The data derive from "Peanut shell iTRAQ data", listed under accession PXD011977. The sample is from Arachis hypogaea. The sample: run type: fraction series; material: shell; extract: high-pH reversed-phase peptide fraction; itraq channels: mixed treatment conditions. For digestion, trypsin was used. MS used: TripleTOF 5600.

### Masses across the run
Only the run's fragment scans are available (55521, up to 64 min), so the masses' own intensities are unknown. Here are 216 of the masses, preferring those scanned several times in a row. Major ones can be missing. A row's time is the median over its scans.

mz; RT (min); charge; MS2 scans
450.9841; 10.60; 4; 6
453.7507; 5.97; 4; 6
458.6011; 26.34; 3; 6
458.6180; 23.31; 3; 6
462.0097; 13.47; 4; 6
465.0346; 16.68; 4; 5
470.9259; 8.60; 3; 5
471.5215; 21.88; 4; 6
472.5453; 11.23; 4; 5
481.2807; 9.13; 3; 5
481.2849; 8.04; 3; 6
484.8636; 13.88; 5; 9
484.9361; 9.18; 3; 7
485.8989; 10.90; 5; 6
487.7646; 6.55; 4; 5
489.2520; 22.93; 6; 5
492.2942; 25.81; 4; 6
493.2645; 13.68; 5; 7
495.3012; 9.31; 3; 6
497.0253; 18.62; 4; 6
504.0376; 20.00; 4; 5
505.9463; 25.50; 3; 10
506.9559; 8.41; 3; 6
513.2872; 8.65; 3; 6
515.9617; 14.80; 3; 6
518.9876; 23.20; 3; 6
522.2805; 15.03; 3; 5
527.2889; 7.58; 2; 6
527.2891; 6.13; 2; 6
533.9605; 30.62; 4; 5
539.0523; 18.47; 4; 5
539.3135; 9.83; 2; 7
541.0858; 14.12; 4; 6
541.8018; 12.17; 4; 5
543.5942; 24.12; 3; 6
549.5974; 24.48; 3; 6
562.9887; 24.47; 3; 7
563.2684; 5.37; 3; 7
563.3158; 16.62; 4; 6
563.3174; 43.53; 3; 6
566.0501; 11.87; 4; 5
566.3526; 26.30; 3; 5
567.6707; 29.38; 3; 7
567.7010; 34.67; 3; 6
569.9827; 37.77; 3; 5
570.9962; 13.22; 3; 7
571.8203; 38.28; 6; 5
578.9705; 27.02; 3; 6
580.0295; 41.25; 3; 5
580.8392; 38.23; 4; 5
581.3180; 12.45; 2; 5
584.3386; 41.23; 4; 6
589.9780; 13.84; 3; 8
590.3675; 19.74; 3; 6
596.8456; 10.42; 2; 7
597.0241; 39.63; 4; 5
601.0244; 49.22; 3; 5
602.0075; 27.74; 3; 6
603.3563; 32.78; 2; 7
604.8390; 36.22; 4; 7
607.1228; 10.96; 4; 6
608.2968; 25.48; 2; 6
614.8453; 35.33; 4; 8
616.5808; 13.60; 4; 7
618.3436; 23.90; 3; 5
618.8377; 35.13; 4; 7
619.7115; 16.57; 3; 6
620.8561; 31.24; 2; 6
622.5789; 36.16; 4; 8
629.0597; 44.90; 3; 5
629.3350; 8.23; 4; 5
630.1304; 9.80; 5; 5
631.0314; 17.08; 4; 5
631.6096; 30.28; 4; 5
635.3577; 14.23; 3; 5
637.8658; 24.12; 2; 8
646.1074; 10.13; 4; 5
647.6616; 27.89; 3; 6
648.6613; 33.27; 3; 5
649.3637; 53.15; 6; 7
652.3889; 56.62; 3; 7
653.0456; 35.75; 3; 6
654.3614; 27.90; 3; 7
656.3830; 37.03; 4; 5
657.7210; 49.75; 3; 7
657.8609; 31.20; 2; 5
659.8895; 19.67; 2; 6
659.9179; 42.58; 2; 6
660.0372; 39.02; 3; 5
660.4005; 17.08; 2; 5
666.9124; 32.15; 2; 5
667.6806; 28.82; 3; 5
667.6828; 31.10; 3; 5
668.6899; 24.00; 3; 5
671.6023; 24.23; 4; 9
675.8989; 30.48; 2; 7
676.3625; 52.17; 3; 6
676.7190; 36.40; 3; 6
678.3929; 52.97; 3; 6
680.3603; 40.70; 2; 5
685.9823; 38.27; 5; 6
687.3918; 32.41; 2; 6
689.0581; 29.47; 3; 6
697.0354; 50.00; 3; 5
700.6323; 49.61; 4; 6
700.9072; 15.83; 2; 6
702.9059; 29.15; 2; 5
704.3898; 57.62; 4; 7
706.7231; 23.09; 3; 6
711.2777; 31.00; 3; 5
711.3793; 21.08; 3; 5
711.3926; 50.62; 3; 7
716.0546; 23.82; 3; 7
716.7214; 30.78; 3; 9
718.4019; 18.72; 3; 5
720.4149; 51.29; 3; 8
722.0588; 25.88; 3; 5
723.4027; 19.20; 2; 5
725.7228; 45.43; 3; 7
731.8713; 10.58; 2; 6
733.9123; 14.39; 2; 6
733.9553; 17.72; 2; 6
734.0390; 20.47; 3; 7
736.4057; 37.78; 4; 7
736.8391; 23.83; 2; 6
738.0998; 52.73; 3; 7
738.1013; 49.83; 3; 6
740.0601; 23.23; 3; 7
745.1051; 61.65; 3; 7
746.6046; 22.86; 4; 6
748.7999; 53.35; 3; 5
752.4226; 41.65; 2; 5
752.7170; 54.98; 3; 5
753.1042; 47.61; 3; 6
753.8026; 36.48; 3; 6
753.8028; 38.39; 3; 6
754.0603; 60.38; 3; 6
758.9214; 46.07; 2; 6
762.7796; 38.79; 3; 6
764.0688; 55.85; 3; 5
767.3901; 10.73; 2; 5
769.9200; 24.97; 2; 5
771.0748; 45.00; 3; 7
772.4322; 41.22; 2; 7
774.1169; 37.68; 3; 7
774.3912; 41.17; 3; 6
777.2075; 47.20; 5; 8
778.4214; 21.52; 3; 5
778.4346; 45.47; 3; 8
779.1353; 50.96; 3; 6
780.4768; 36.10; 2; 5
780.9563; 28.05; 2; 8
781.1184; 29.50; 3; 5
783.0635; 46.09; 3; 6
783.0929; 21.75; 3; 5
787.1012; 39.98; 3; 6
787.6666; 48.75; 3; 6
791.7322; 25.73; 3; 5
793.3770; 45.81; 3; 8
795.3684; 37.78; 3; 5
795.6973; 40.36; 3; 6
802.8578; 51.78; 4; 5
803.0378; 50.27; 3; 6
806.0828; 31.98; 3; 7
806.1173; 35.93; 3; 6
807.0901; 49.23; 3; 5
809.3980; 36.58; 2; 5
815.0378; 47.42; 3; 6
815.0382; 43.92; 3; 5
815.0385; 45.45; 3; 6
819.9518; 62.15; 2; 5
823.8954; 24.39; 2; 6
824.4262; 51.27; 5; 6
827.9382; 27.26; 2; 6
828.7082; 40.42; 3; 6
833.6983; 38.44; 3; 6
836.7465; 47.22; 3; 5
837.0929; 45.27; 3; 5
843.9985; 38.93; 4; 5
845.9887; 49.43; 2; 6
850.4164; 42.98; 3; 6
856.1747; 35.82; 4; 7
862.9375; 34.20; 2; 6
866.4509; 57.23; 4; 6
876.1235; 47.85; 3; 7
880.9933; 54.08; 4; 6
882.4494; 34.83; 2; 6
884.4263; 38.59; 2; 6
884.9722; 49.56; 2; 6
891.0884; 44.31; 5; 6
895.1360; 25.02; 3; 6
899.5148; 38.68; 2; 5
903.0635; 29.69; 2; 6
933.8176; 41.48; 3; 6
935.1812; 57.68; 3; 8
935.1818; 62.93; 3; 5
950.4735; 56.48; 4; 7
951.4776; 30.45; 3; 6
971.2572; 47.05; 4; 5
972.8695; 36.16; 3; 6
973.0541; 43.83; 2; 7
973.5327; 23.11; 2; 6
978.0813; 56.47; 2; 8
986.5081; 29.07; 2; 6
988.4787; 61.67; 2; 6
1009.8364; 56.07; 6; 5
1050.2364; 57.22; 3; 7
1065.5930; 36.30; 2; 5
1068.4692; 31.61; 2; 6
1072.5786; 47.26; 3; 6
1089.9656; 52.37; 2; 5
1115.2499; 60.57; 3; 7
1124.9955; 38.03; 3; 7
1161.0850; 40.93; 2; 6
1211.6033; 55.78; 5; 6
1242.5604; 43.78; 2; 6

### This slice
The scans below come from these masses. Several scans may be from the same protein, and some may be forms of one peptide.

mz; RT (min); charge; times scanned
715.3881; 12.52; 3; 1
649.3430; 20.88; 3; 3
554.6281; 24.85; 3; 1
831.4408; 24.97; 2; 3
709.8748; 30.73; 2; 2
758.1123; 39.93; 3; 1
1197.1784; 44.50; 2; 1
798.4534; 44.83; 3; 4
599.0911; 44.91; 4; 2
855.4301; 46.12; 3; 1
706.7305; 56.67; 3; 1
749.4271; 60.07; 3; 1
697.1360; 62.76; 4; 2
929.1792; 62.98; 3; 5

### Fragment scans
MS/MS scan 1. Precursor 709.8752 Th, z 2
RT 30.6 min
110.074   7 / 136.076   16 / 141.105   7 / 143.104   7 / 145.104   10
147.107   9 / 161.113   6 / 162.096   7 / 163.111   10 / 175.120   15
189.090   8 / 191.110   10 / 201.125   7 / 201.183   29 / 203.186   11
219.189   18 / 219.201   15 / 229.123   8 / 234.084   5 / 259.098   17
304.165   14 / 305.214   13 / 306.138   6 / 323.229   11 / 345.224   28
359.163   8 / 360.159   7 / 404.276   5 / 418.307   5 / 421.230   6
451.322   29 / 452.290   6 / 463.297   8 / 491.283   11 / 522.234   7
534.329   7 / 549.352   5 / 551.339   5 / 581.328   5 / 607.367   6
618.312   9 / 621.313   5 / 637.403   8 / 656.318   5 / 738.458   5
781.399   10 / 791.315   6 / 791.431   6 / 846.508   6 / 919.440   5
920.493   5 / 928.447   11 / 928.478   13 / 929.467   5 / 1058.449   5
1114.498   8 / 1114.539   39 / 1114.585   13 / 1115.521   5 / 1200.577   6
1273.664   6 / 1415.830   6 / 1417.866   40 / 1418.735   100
Annotation:
y1 +R: 175.12
y3 +IG: 345.22
y6 +TGD: 618.31
y7 +Y: 781.40
y8 +F: 928.45
b1 +(+304.21)-W: 491.28
a1: 463.30
parent: 1418.74
immonium Y: 136.08
whole tag: 305.21
Peptide matches:
  (+304.21)-WFYTGDIGR (0.90)
From: AMP-dependent synthetase/ligase domain-containing protein (Ahy_A07g035595, A0A445CEB1)

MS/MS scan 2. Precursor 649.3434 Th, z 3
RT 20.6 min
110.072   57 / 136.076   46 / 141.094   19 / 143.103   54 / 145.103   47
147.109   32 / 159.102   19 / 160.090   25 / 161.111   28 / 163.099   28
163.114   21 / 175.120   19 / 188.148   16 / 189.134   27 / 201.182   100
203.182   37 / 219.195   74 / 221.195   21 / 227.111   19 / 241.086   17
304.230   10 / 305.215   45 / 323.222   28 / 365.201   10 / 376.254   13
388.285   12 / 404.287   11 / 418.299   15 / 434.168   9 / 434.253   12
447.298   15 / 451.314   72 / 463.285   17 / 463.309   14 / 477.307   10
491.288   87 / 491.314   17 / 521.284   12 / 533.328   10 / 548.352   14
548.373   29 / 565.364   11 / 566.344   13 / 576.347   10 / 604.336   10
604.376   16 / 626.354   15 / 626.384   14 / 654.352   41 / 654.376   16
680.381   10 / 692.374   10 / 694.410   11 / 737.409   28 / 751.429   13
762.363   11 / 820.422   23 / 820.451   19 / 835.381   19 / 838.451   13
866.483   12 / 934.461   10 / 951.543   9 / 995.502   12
Annotation:
y1 +K(+304.21): 451.31
y2 +N(+0.98): 566.34
y3 +N: 680.38
y4 +G: 737.41
y6 +EE: 995.50
b1 +(+304.21)-W: 491.29
b2 +Y: 654.35
b4 +PS: 838.45
b4-H2O: 820.42
a2: 626.35
immonium Y: 136.08
Peptide matches:
  (+304.21)-WYPSIEEGNN(+0.98)K(+304.21) (0.95)
  (+304.21)-WYPSIEEGN(+0.98)NK(+304.21) (0.05)
From: UPF0603 protein (Ahy_B09g096649, A0A444XLM2)

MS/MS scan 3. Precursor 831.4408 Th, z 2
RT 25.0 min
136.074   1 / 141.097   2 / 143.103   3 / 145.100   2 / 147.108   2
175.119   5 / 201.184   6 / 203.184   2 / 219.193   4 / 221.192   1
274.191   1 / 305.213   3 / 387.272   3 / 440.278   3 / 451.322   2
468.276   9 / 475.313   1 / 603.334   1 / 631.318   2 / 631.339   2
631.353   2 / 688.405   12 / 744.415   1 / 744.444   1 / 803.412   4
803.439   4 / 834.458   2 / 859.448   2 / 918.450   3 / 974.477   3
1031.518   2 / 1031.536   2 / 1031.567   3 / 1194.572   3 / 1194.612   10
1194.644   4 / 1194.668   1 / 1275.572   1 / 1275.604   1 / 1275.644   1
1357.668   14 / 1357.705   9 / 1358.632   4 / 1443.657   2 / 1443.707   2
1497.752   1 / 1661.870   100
Annotation:
y1 +R: 175.12
y2 +V: 274.19
y3 +I: 387.27
y6 +TAE: 688.41
y8 +DD: 918.45
y9 +L: 1031.54
y10 +Y: 1194.61
b1 +(+304.21)-Y: 468.28
b2 +Y: 631.34
b3 +L: 744.42
b4 +D: 859.45
b5 +D: 974.48
b8 +TAE: 1275.60
a1: 440.28
parent: 1661.87
immonium Y: 136.07
whole tag: 305.21
Peptide matches:
  (+304.21)-YYLDDTAEIVR (0.99)
From: alpha,alpha-trehalose-phosphate synthase (UDP-forming) (Ahy_A03g010784, A0A445DNG9)

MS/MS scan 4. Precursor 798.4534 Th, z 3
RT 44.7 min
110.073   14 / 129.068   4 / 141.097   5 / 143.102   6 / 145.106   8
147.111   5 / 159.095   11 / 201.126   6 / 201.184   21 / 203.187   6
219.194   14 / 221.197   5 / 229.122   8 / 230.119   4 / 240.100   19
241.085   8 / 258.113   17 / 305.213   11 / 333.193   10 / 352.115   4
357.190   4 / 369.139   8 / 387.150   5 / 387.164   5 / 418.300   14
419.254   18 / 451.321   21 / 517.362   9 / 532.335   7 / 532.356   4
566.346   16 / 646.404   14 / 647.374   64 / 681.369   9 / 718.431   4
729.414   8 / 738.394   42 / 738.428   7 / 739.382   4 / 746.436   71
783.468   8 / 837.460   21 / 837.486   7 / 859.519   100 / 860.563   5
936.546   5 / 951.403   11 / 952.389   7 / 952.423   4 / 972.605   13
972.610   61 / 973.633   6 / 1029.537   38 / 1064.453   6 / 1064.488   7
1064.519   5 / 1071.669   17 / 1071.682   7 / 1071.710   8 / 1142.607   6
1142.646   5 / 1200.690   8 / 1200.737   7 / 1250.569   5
Annotation:
y1 +K(+304.21): 451.32
y2 +D: 566.35
y3 +D: 681.37
y4 +G: 738.39
y5 +V: 837.46
y6 +V: 936.55
b1 +(+304.21)-N: 419.25
b2 +I: 532.34
b3 +D: 647.37
b4 +V: 746.44
b5 +L: 859.52
b6 +L: 972.61
b7 +V: 1071.67
b8 +E: 1200.74
b4-NH3: 729.41
int(EQE-H2O): 369.14
int(EQE): 387.15
whole tag: 305.21
Peptide matches:
  (+304.21)-NIDVLLVEQEVVGDDK(+304.21) (0.99)
From: ABC transporter domain-containing protein (Ahy_B01g054655, A0A445AU38)
Likely co-fragmented peptide: (+304.21)-IVEHMDLWLSQC(+57.02)QDTGR/3 at m/z 798.06, with b2 517.36, b3 646.40, b4 783.47, y8 951.40, b6 1029.54

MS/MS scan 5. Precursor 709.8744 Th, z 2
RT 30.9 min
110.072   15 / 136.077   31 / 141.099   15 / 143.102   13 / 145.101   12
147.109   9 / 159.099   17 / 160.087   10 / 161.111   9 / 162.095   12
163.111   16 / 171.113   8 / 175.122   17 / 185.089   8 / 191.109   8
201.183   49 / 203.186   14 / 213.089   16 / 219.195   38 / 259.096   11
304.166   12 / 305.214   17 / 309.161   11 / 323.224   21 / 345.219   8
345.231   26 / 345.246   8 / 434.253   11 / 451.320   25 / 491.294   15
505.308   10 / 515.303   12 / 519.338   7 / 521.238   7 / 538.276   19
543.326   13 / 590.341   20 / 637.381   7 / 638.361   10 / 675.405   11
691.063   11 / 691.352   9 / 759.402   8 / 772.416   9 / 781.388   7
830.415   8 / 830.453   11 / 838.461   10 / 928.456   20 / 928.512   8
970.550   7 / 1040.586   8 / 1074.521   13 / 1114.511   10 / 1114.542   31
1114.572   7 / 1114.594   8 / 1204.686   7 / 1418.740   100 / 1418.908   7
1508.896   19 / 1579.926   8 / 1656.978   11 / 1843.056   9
Same precursor as scan 1 and at about the same time. Shared peaks include scan 1's b1, y1, y3, y7 and y8.
Annotation:
y1 +R: 175.12
y3 +IG: 345.22
y7: 781.39
y8 +F: 928.46
b1 +(+304.21)-W: 491.29
b2 +F: 638.36
b6: 1074.52
parent: 1418.74
immonium Y: 136.08
whole tag: 305.21
Peptide matches:
  (+304.21)-WFYTGDIGR (0.90)
From: AMP-dependent synthetase/ligase domain-containing protein (Ahy_A07g035595, A0A445CEB1)

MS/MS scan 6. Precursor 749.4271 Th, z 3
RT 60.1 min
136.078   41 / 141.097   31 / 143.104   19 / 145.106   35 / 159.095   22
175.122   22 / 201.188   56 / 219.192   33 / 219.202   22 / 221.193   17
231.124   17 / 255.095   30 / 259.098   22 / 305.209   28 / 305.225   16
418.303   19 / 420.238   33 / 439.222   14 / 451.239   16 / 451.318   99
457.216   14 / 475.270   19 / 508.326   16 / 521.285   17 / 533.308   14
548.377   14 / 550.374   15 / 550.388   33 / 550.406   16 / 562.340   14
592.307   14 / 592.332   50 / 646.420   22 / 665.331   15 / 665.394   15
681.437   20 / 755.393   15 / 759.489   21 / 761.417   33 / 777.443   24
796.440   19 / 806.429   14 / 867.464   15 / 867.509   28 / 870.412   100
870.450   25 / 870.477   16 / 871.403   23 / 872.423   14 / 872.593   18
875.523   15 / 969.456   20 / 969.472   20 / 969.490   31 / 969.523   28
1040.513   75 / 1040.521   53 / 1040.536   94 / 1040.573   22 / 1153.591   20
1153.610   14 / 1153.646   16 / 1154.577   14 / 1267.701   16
Annotation:
y1 +K(+304.21): 451.32
y2 +V: 550.39
y3 +M: 681.44
y4 +D: 796.44
b1 +(+304.21)-D: 420.24
b2 +T: 521.29
b3 +A: 592.33
b4 +Y: 755.39
b5 +D: 870.41
b6 +V: 969.49
b7 +A: 1040.52
b8 +L: 1153.61
immonium Y: 136.08
Peptide matches:
  (+304.21)-DTAYDVALLIADMVK(+304.21) (0.99)
From: tRNA pseudouridine(55) synthase (Ahy_B04g072428, A0A444ZMZ9)

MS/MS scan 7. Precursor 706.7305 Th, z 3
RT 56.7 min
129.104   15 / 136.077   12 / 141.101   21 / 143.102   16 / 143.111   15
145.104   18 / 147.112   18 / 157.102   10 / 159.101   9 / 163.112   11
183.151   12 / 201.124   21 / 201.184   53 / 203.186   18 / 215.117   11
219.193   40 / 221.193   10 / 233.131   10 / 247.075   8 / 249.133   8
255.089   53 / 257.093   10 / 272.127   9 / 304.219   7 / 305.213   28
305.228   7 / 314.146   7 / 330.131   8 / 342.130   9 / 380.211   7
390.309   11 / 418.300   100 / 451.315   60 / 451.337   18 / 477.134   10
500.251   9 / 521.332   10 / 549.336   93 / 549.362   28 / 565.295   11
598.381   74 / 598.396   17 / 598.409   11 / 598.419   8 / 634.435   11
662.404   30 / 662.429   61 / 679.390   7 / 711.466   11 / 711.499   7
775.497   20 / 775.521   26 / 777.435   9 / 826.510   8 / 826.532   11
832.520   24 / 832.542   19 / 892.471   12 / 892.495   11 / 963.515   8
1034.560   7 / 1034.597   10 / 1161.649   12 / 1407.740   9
Annotation:
y1 +K(+304.21): 451.32
y2 +F: 598.38
y3 +I: 711.47
y4 +D: 826.51
b1 +(+304.21)-I: 418.30
b2 +M: 549.34
b3 +L: 662.43
b4 +L: 775.50
b5 +G: 832.52
b8 +VDD: 1161.65
b10 +MD: 1407.74
a1: 390.31
a2: 521.33
a3: 634.44
int(DM): 247.08
int(VDD): 330.13
whole tag: 305.21
Peptide matches:
  (+304.21)-IMLLGVDDMDIFK(+304.21) (0.99)
From: alpha,alpha-trehalose-phosphate synthase (UDP-forming) (Ahy_A03g010784, A0A445DNG9)

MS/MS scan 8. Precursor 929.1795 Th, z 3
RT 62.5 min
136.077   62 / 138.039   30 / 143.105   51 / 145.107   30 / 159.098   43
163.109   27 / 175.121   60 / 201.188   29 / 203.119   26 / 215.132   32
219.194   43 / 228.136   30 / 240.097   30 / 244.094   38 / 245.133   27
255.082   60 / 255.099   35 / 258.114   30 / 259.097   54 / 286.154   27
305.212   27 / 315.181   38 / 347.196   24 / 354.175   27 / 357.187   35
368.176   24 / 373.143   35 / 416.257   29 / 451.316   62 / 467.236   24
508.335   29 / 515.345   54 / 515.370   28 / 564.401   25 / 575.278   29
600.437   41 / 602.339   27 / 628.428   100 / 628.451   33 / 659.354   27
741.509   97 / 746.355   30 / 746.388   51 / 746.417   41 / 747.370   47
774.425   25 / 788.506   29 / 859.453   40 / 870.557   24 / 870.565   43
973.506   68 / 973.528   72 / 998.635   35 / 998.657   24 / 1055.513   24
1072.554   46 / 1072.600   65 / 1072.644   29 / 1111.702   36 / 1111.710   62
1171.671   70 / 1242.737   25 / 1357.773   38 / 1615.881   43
Annotation:
y1 +R: 175.12
y3 +LQ: 416.26
y6 +GGE: 659.35
y7 +S: 746.39
y8 +L: 859.45
y9 +N: 973.51
y10 +V: 1072.55
b2 +(+304.21)-PL: 515.35
b3 +L: 628.43
b4 +I: 741.51
b5 +E: 870.56
b6 +Q: 998.64
b7 +L: 1111.70
b8 +M: 1242.74
b9 +D: 1357.77
y2-NH3: 286.15
a3: 600.44
int(GGE): 244.09
whole tag: 305.21
Peptide matches:
  (+304.21)-PLLIEQLMDQEVVNLSGGELQR (0.99)
From: ABC transporter E family member (Ahy_Scaffold1g107279, A0A444WV33)

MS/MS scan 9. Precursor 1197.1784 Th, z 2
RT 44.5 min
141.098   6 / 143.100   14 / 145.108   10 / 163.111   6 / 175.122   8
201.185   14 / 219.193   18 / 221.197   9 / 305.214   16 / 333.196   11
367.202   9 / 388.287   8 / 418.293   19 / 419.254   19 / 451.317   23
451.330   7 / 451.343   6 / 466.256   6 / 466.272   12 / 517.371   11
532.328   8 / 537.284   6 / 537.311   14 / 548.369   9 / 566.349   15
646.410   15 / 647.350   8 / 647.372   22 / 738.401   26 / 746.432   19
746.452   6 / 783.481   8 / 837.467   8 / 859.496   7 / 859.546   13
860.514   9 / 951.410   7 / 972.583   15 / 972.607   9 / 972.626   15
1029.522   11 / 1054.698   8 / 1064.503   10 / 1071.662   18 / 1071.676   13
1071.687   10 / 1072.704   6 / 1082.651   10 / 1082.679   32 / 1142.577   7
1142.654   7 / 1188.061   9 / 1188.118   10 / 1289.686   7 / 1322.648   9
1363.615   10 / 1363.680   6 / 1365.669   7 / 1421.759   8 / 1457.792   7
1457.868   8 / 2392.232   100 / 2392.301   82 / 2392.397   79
Same neutral mass as scan 4, at another charge and at about the same time. Recurring here: scan 4's b3, b4, b6, b7, y1, y2, y4 and y5.
Annotation:
y1 +K(+304.21): 451.32
y2 +D: 566.35
y4 +GD: 738.40
y5 +V: 837.47
y9: 1322.65
y10 +V: 1421.76
b1 +(+304.21)-N: 419.25
b3 +ID: 647.37
b4 +V: 746.43
b6 +LL: 972.61
b7 +V: 1071.68
b10 +EQE: 1457.79
whole tag: 305.21
Peptide matches:
  (+304.21)-NIDVLLVEQEVVGDDK(+304.21) (0.99)
From: ABC transporter domain-containing protein (Ahy_B01g054655, A0A445AU38)

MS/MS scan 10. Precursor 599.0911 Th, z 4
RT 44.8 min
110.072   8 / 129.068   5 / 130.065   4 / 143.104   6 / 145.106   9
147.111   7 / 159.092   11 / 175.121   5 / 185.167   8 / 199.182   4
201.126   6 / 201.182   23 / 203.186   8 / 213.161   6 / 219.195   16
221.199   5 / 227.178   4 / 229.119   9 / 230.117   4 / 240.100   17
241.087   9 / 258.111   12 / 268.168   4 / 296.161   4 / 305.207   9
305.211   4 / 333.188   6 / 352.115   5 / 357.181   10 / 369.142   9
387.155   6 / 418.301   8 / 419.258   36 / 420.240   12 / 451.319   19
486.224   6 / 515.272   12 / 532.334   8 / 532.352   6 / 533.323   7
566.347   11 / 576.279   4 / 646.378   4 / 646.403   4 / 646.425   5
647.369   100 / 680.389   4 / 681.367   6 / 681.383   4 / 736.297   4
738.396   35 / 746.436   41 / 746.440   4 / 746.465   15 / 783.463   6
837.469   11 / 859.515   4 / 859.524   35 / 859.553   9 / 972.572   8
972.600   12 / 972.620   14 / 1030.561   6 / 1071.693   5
Same neutral mass as scan 4, at another charge and at about the same time. Shared peaks include scan 4's b4, b5, b6, y1, y2, y3, y4 and y5.
Annotation:
y1 +K(+304.21): 451.32
y2 +D: 566.35
y3 +D: 681.37
y4 +G: 738.40
y5 +V: 837.47
b1 +(+304.21)-N: 419.26
b2 +I: 532.33
b3 +D: 647.37
b4 +V: 746.44
b5 +L: 859.52
b6 +L: 972.60
int(EQE-H2O): 369.14
int(EQE): 387.16
int(VEQE): 486.22
whole tag: 305.21
Peptide matches:
  (+304.21)-NIDVLLVEQEVVGDDK(+304.21) (0.99)
From: ABC transporter domain-containing protein (Ahy_B01g054655, A0A445AU38)

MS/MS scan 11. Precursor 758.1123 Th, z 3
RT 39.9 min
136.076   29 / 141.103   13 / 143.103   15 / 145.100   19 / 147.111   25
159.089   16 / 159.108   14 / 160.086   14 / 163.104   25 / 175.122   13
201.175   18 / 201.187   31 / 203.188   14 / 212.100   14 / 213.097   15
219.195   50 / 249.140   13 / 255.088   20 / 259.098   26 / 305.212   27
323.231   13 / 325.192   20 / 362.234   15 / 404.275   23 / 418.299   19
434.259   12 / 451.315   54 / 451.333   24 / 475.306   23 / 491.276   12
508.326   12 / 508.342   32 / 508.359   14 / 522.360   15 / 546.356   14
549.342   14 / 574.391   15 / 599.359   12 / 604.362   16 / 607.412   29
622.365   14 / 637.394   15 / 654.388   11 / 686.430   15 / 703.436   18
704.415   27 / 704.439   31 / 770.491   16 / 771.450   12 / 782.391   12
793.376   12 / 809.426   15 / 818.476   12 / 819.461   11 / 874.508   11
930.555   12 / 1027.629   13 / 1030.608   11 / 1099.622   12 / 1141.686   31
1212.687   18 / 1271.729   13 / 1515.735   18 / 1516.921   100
Annotation:
y1 +K(+304.21): 451.32
y4 +GYF: 818.48
b1 +(+304.21)-G: 362.23
b2 +E: 491.28
b3 +I: 604.36
b4 +V: 703.44
b7 +IGG: 930.56
b8 +P: 1027.63
immonium Y: 136.08
whole tag: 305.21
Peptide matches:
  (+304.21)-GEIVIGGPNVTLGYFK(+304.21) (0.90)
From: AMP-dependent synthetase/ligase domain-containing protein (Ahy_A07g035595, A0A445CEB1)

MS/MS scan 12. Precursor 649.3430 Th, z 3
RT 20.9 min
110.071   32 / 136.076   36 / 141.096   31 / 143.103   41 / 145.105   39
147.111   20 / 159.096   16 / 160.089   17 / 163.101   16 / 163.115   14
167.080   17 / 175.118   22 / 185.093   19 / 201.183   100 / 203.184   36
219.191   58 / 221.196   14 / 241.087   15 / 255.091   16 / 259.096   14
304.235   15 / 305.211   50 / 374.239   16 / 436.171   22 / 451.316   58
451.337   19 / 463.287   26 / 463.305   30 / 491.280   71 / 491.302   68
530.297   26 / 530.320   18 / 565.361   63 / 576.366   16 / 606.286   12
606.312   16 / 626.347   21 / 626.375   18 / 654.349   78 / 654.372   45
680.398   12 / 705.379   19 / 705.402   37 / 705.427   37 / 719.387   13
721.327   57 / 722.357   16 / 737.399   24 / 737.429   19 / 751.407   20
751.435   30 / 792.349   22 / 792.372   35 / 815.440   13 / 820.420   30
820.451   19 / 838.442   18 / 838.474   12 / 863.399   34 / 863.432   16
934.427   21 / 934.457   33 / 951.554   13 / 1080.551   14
The same precursor as scan 2 and at about the same time. A modification may sit on another residue here, which would move the fragments between the two sites. The peaks in common include scan 2's b2, b4, y1 and y4.
Annotation:
y1 +K(+304.21): 451.32
y2 +N: 565.36
y3 +N(+0.98): 680.40
y4 +G: 737.40
b2 +(+304.21)-WY: 654.35
b3 +P: 751.41
b4 +S: 838.44
b6 +IE: 1080.55
b4-H2O: 820.42
a1: 463.31
immonium Y: 136.08
whole tag: 305.21
Peptide matches:
  (+304.21)-WYPSIEEGN(+0.98)NK(+304.21) (0.95)
From: UPF0603 protein (Ahy_B09g096649, A0A444XLM2)

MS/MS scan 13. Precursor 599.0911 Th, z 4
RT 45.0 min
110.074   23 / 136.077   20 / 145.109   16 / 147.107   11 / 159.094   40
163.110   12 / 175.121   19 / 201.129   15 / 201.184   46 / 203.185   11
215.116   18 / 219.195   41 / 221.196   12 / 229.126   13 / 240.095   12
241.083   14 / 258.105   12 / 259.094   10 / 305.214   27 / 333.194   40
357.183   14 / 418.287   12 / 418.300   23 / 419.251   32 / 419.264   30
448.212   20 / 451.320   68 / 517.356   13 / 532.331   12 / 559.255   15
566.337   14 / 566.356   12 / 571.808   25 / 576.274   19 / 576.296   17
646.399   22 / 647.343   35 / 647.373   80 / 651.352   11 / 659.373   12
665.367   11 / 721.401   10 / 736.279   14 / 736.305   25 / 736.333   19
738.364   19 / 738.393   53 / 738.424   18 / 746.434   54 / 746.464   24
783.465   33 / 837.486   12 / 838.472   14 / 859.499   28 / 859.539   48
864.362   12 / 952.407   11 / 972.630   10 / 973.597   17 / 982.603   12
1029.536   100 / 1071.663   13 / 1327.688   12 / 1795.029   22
Same precursor as scan 10 and at about the same time. Shared peaks include that scan's b1, b2, b3, b4, y1, y2 and y4.
Annotation:
y1 +K(+304.21): 451.32
y2 +D: 566.34
y4 +GD: 738.39
b1 +(+304.21)-N: 419.25
b2 +I: 532.33
b3 +D: 647.37
b4 +V: 746.43
b7 +LLV: 1071.66
whole tag: 305.21
Peptide matches:
  (+304.21)-NIDVLLVEQEVVGDDK(+304.21) (0.99)
From: ABC transporter domain-containing protein (Ahy_B01g054655, A0A445AU38)

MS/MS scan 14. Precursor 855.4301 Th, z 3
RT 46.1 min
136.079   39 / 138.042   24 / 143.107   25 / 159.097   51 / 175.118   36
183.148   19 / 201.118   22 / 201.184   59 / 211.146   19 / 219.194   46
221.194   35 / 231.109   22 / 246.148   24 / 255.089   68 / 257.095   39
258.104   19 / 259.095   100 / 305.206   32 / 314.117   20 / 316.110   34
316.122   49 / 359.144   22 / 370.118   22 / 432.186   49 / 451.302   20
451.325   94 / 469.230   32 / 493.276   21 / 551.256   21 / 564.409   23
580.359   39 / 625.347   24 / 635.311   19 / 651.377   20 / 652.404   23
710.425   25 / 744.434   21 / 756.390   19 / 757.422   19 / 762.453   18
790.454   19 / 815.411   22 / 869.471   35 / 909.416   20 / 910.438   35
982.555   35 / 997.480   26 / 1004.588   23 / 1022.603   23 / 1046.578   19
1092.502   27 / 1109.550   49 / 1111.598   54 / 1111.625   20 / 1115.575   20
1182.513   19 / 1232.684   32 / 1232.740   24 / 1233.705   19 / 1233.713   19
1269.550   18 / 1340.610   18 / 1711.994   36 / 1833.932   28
Annotation:
y1 +R: 175.12
y8: 909.42
y11 +GES: 1182.51
y12 +S: 1269.55
y13 +A: 1340.61
b4: 756.39
b5 +L: 869.47
b6 +L: 982.56
b7 +E: 1111.60
immonium Y: 136.08
Peptide matches:
  (+304.21)-SYSNLLELASGESPSFGTMNR (0.90)
From: alpha,alpha-trehalose-phosphate synthase (UDP-forming) (Ahy_A03g010784, A0A445DNG9)

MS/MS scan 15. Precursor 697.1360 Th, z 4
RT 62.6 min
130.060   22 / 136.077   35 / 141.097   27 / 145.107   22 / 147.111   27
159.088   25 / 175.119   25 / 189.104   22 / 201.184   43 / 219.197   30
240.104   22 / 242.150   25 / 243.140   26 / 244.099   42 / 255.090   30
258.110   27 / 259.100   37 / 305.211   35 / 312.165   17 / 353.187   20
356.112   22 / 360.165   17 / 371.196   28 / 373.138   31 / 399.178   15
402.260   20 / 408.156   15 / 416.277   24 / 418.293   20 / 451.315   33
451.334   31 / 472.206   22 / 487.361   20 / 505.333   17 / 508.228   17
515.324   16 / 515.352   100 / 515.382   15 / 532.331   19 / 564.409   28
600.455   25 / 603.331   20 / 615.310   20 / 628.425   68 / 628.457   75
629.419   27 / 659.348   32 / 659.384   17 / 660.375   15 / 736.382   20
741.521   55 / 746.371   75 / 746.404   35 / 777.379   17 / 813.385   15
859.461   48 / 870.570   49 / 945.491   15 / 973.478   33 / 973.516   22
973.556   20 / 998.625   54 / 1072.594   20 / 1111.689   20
Same neutral mass as scan 8, at another charge and at about the same time. The peaks in common include that scan's b5, b6, b7, y1, y6, y7, y8 and y9.
Annotation:
y1 +R: 175.12
y6: 659.35
y7 +S: 746.37
y8 +L: 859.46
y9 +N: 973.52
y10 +V: 1072.59
b1 +(+304.21)-P: 402.26
b2 +L: 515.35
b3 +L: 628.43
b4 +I: 741.52
b5 +E: 870.57
b6 +Q: 998.63
b7 +L: 1111.69
a2: 487.36
int(IEQ): 371.20
int(DQE): 373.14
int(DQEV): 472.21
whole tag: 305.21
Peptide matches:
  (+304.21)-PLLIEQLMDQEVVNLSGGELQR (0.99)
From: ABC transporter E family member (Ahy_Scaffold1g107279, A0A444WV33)

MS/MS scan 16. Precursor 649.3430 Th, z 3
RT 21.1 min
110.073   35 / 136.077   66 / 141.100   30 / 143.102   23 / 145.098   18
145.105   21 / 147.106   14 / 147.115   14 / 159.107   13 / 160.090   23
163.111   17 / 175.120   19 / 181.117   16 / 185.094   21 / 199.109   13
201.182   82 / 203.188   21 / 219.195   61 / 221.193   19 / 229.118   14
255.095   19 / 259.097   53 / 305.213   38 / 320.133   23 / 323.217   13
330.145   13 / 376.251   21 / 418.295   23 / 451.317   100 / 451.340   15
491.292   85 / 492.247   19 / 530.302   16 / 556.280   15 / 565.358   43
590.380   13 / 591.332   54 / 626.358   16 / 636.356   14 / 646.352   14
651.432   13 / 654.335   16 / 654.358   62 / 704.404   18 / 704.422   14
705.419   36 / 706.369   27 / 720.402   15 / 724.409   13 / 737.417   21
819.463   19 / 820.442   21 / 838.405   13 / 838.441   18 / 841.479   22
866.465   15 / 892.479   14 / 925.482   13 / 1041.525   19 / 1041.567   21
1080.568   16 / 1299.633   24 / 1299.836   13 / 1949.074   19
The same precursor as scan 12 and at about the same time. Recurring here: scan 12's b2, b4, b6, y1 and y2.
Annotation:
y1 +K(+304.21): 451.32
y2 +N: 565.36
y4 +GN(+0.98): 737.42
y5 +E: 866.47
b1 +(+304.21)-W: 491.29
b2 +Y: 654.36
b4 +PS: 838.44
b6 +IE: 1080.57
b2-H2O: 636.36
b4-H2O: 820.44
a2: 626.36
immonium Y: 136.08
whole tag: 305.21
Peptide matches:
  (+304.21)-WYPSIEEGN(+0.98)NK(+304.21) (0.95)
From: UPF0603 protein (Ahy_B09g096649, A0A444XLM2)

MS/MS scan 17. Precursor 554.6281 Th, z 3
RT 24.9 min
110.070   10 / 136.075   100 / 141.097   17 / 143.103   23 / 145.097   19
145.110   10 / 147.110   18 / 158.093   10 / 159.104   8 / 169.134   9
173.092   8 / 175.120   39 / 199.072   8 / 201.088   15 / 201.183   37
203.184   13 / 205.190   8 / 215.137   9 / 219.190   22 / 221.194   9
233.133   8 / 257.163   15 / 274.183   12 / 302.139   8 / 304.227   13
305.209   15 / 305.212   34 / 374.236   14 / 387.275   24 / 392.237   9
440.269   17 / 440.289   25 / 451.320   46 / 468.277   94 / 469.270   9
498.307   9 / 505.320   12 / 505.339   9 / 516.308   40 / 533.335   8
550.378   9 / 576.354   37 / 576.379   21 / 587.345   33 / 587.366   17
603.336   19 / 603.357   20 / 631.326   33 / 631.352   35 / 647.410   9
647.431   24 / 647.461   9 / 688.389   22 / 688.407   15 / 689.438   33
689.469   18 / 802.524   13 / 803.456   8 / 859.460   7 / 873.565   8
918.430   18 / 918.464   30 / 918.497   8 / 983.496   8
Same neutral mass as scan 3, at another charge and at about the same time. The peaks in common include scan 3's b1, b4, y1, y2, y3, y6 and y8.
Annotation:
y1 +R: 175.12
y2 +V: 274.18
y3 +I: 387.28
y4 +E: 516.31
y5 +A: 587.35
y6 +T: 688.41
y8 +DD: 918.46
b1 +(+304.21)-Y: 468.28
b4 +YLD: 859.46
y1-NH3: 158.09
y2-NH3: 257.16
y4-H2O: 498.31
a1: 440.29
a2: 603.34
immonium Y: 136.08
whole tag: 305.21
Peptide matches:
  (+304.21)-YYLDDTAEIVR (0.99)
From: alpha,alpha-trehalose-phosphate synthase (UDP-forming) (Ahy_A03g010784, A0A445DNG9)

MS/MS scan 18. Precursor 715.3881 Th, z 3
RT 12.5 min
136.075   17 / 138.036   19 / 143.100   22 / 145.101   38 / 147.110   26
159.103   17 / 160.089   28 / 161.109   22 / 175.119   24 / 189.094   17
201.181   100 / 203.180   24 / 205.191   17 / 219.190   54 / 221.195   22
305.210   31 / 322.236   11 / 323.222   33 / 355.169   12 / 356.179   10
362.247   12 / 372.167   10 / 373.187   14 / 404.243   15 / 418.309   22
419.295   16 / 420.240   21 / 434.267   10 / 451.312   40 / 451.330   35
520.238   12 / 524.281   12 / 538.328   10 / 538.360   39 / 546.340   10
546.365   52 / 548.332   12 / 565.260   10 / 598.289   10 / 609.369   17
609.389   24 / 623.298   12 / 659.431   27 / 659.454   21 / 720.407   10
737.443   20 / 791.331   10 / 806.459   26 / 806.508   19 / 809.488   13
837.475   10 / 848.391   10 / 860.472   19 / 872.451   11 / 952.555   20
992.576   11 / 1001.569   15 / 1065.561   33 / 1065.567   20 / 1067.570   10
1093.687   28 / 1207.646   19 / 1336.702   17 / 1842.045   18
Annotation:
y1 +K(+304.21): 451.31
y2 +S: 538.36
y3 +A: 609.39
y4 +Q: 737.44
b2 +(+304.21)-LQ: 546.37
b3 +L: 659.43
b4 +M(+15.99): 806.46
b7 +GSD: 1065.56
b9 +AA: 1207.65
y4-NH3: 720.41
Peptide matches:
  (+304.21)-LQLM(+15.99)GSDAAEAQASK(+304.21) (0.99)
From: ABC transporter domain-containing protein (Ahy_B01g054655, A0A445AU38)

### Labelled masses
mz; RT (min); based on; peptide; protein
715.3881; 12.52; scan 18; (+304.21)-LQLM(+15.99)GSDAAEAQASK(+304.21); ABC transporter domain-containing protein (A0A445AU38)
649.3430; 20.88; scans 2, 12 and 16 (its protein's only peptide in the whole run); (+304.21)-WYPSIEEGN(+0.98)NK(+304.21); UPF0603 protein (A0A444XLM2) (rests on one peptide)
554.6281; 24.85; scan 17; (+304.21)-YYLDDTAEIVR; alpha,alpha-trehalose-phosphate synthase (UDP-forming) (A0A445DNG9)
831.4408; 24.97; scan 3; (+304.21)-YYLDDTAEIVR; alpha,alpha-trehalose-phosphate synthase (UDP-forming) (A0A445DNG9)
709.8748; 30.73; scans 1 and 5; (+304.21)-WFYTGDIGR; AMP-dependent synthetase/ligase domain-containing protein (A0A445CEB1)
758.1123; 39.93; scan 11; (+304.21)-GEIVIGGPNVTLGYFK(+304.21); AMP-dependent synthetase/ligase domain-containing protein (A0A445CEB1)
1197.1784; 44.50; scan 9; (+304.21)-NIDVLLVEQEVVGDDK(+304.21); ABC transporter domain-containing protein (A0A445AU38)
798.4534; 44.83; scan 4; (+304.21)-NIDVLLVEQEVVGDDK(+304.21); ABC transporter domain-containing protein (A0A445AU38)
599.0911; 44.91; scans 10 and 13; (+304.21)-NIDVLLVEQEVVGDDK(+304.21); ABC transporter domain-containing protein (A0A445AU38)
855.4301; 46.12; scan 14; (+304.21)-SYSNLLELASGESPSFGTMNR; alpha,alpha-trehalose-phosphate synthase (UDP-forming) (A0A445DNG9)
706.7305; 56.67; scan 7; (+304.21)-IMLLGVDDMDIFK(+304.21); alpha,alpha-trehalose-phosphate synthase (UDP-forming) (A0A445DNG9)
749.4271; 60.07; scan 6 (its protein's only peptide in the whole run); (+304.21)-DTAYDVALLIADMVK(+304.21); tRNA pseudouridine(55) synthase (A0A444ZMZ9) (rests on one peptide)
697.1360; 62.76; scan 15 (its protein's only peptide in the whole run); (+304.21)-PLLIEQLMDQEVVNLSGGELQR; ABC transporter E family member (A0A444WV33) (rests on one peptide)
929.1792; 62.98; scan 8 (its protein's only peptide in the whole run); (+304.21)-PLLIEQLMDQEVVNLSGGELQR; ABC transporter E family member (A0A444WV33) (rests on one peptide)

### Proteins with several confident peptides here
- Scans 1, 5 and 11: 2 peptides of AMP-dependent synthetase/ligase domain-containing protein (Ahy_A07g035595, A0A445CEB1). These scans cover residues 507-522 and 540-548 of its 700 residues.
- Scans 3, 7, 14 and 17: 3 peptides of alpha,alpha-trehalose-phosphate synthase (UDP-forming) (Ahy_A03g010784, A0A445DNG9). These scans cover residues 5-25, 341-353 and 829-839 of its 854 residues.
- Scans 4, 9, 10, 13 and 18: 2 peptides of ABC transporter domain-containing protein (Ahy_B01g054655, A0A445AU38). These scans cover residues 245-260 and 315-329 of its 752 residues.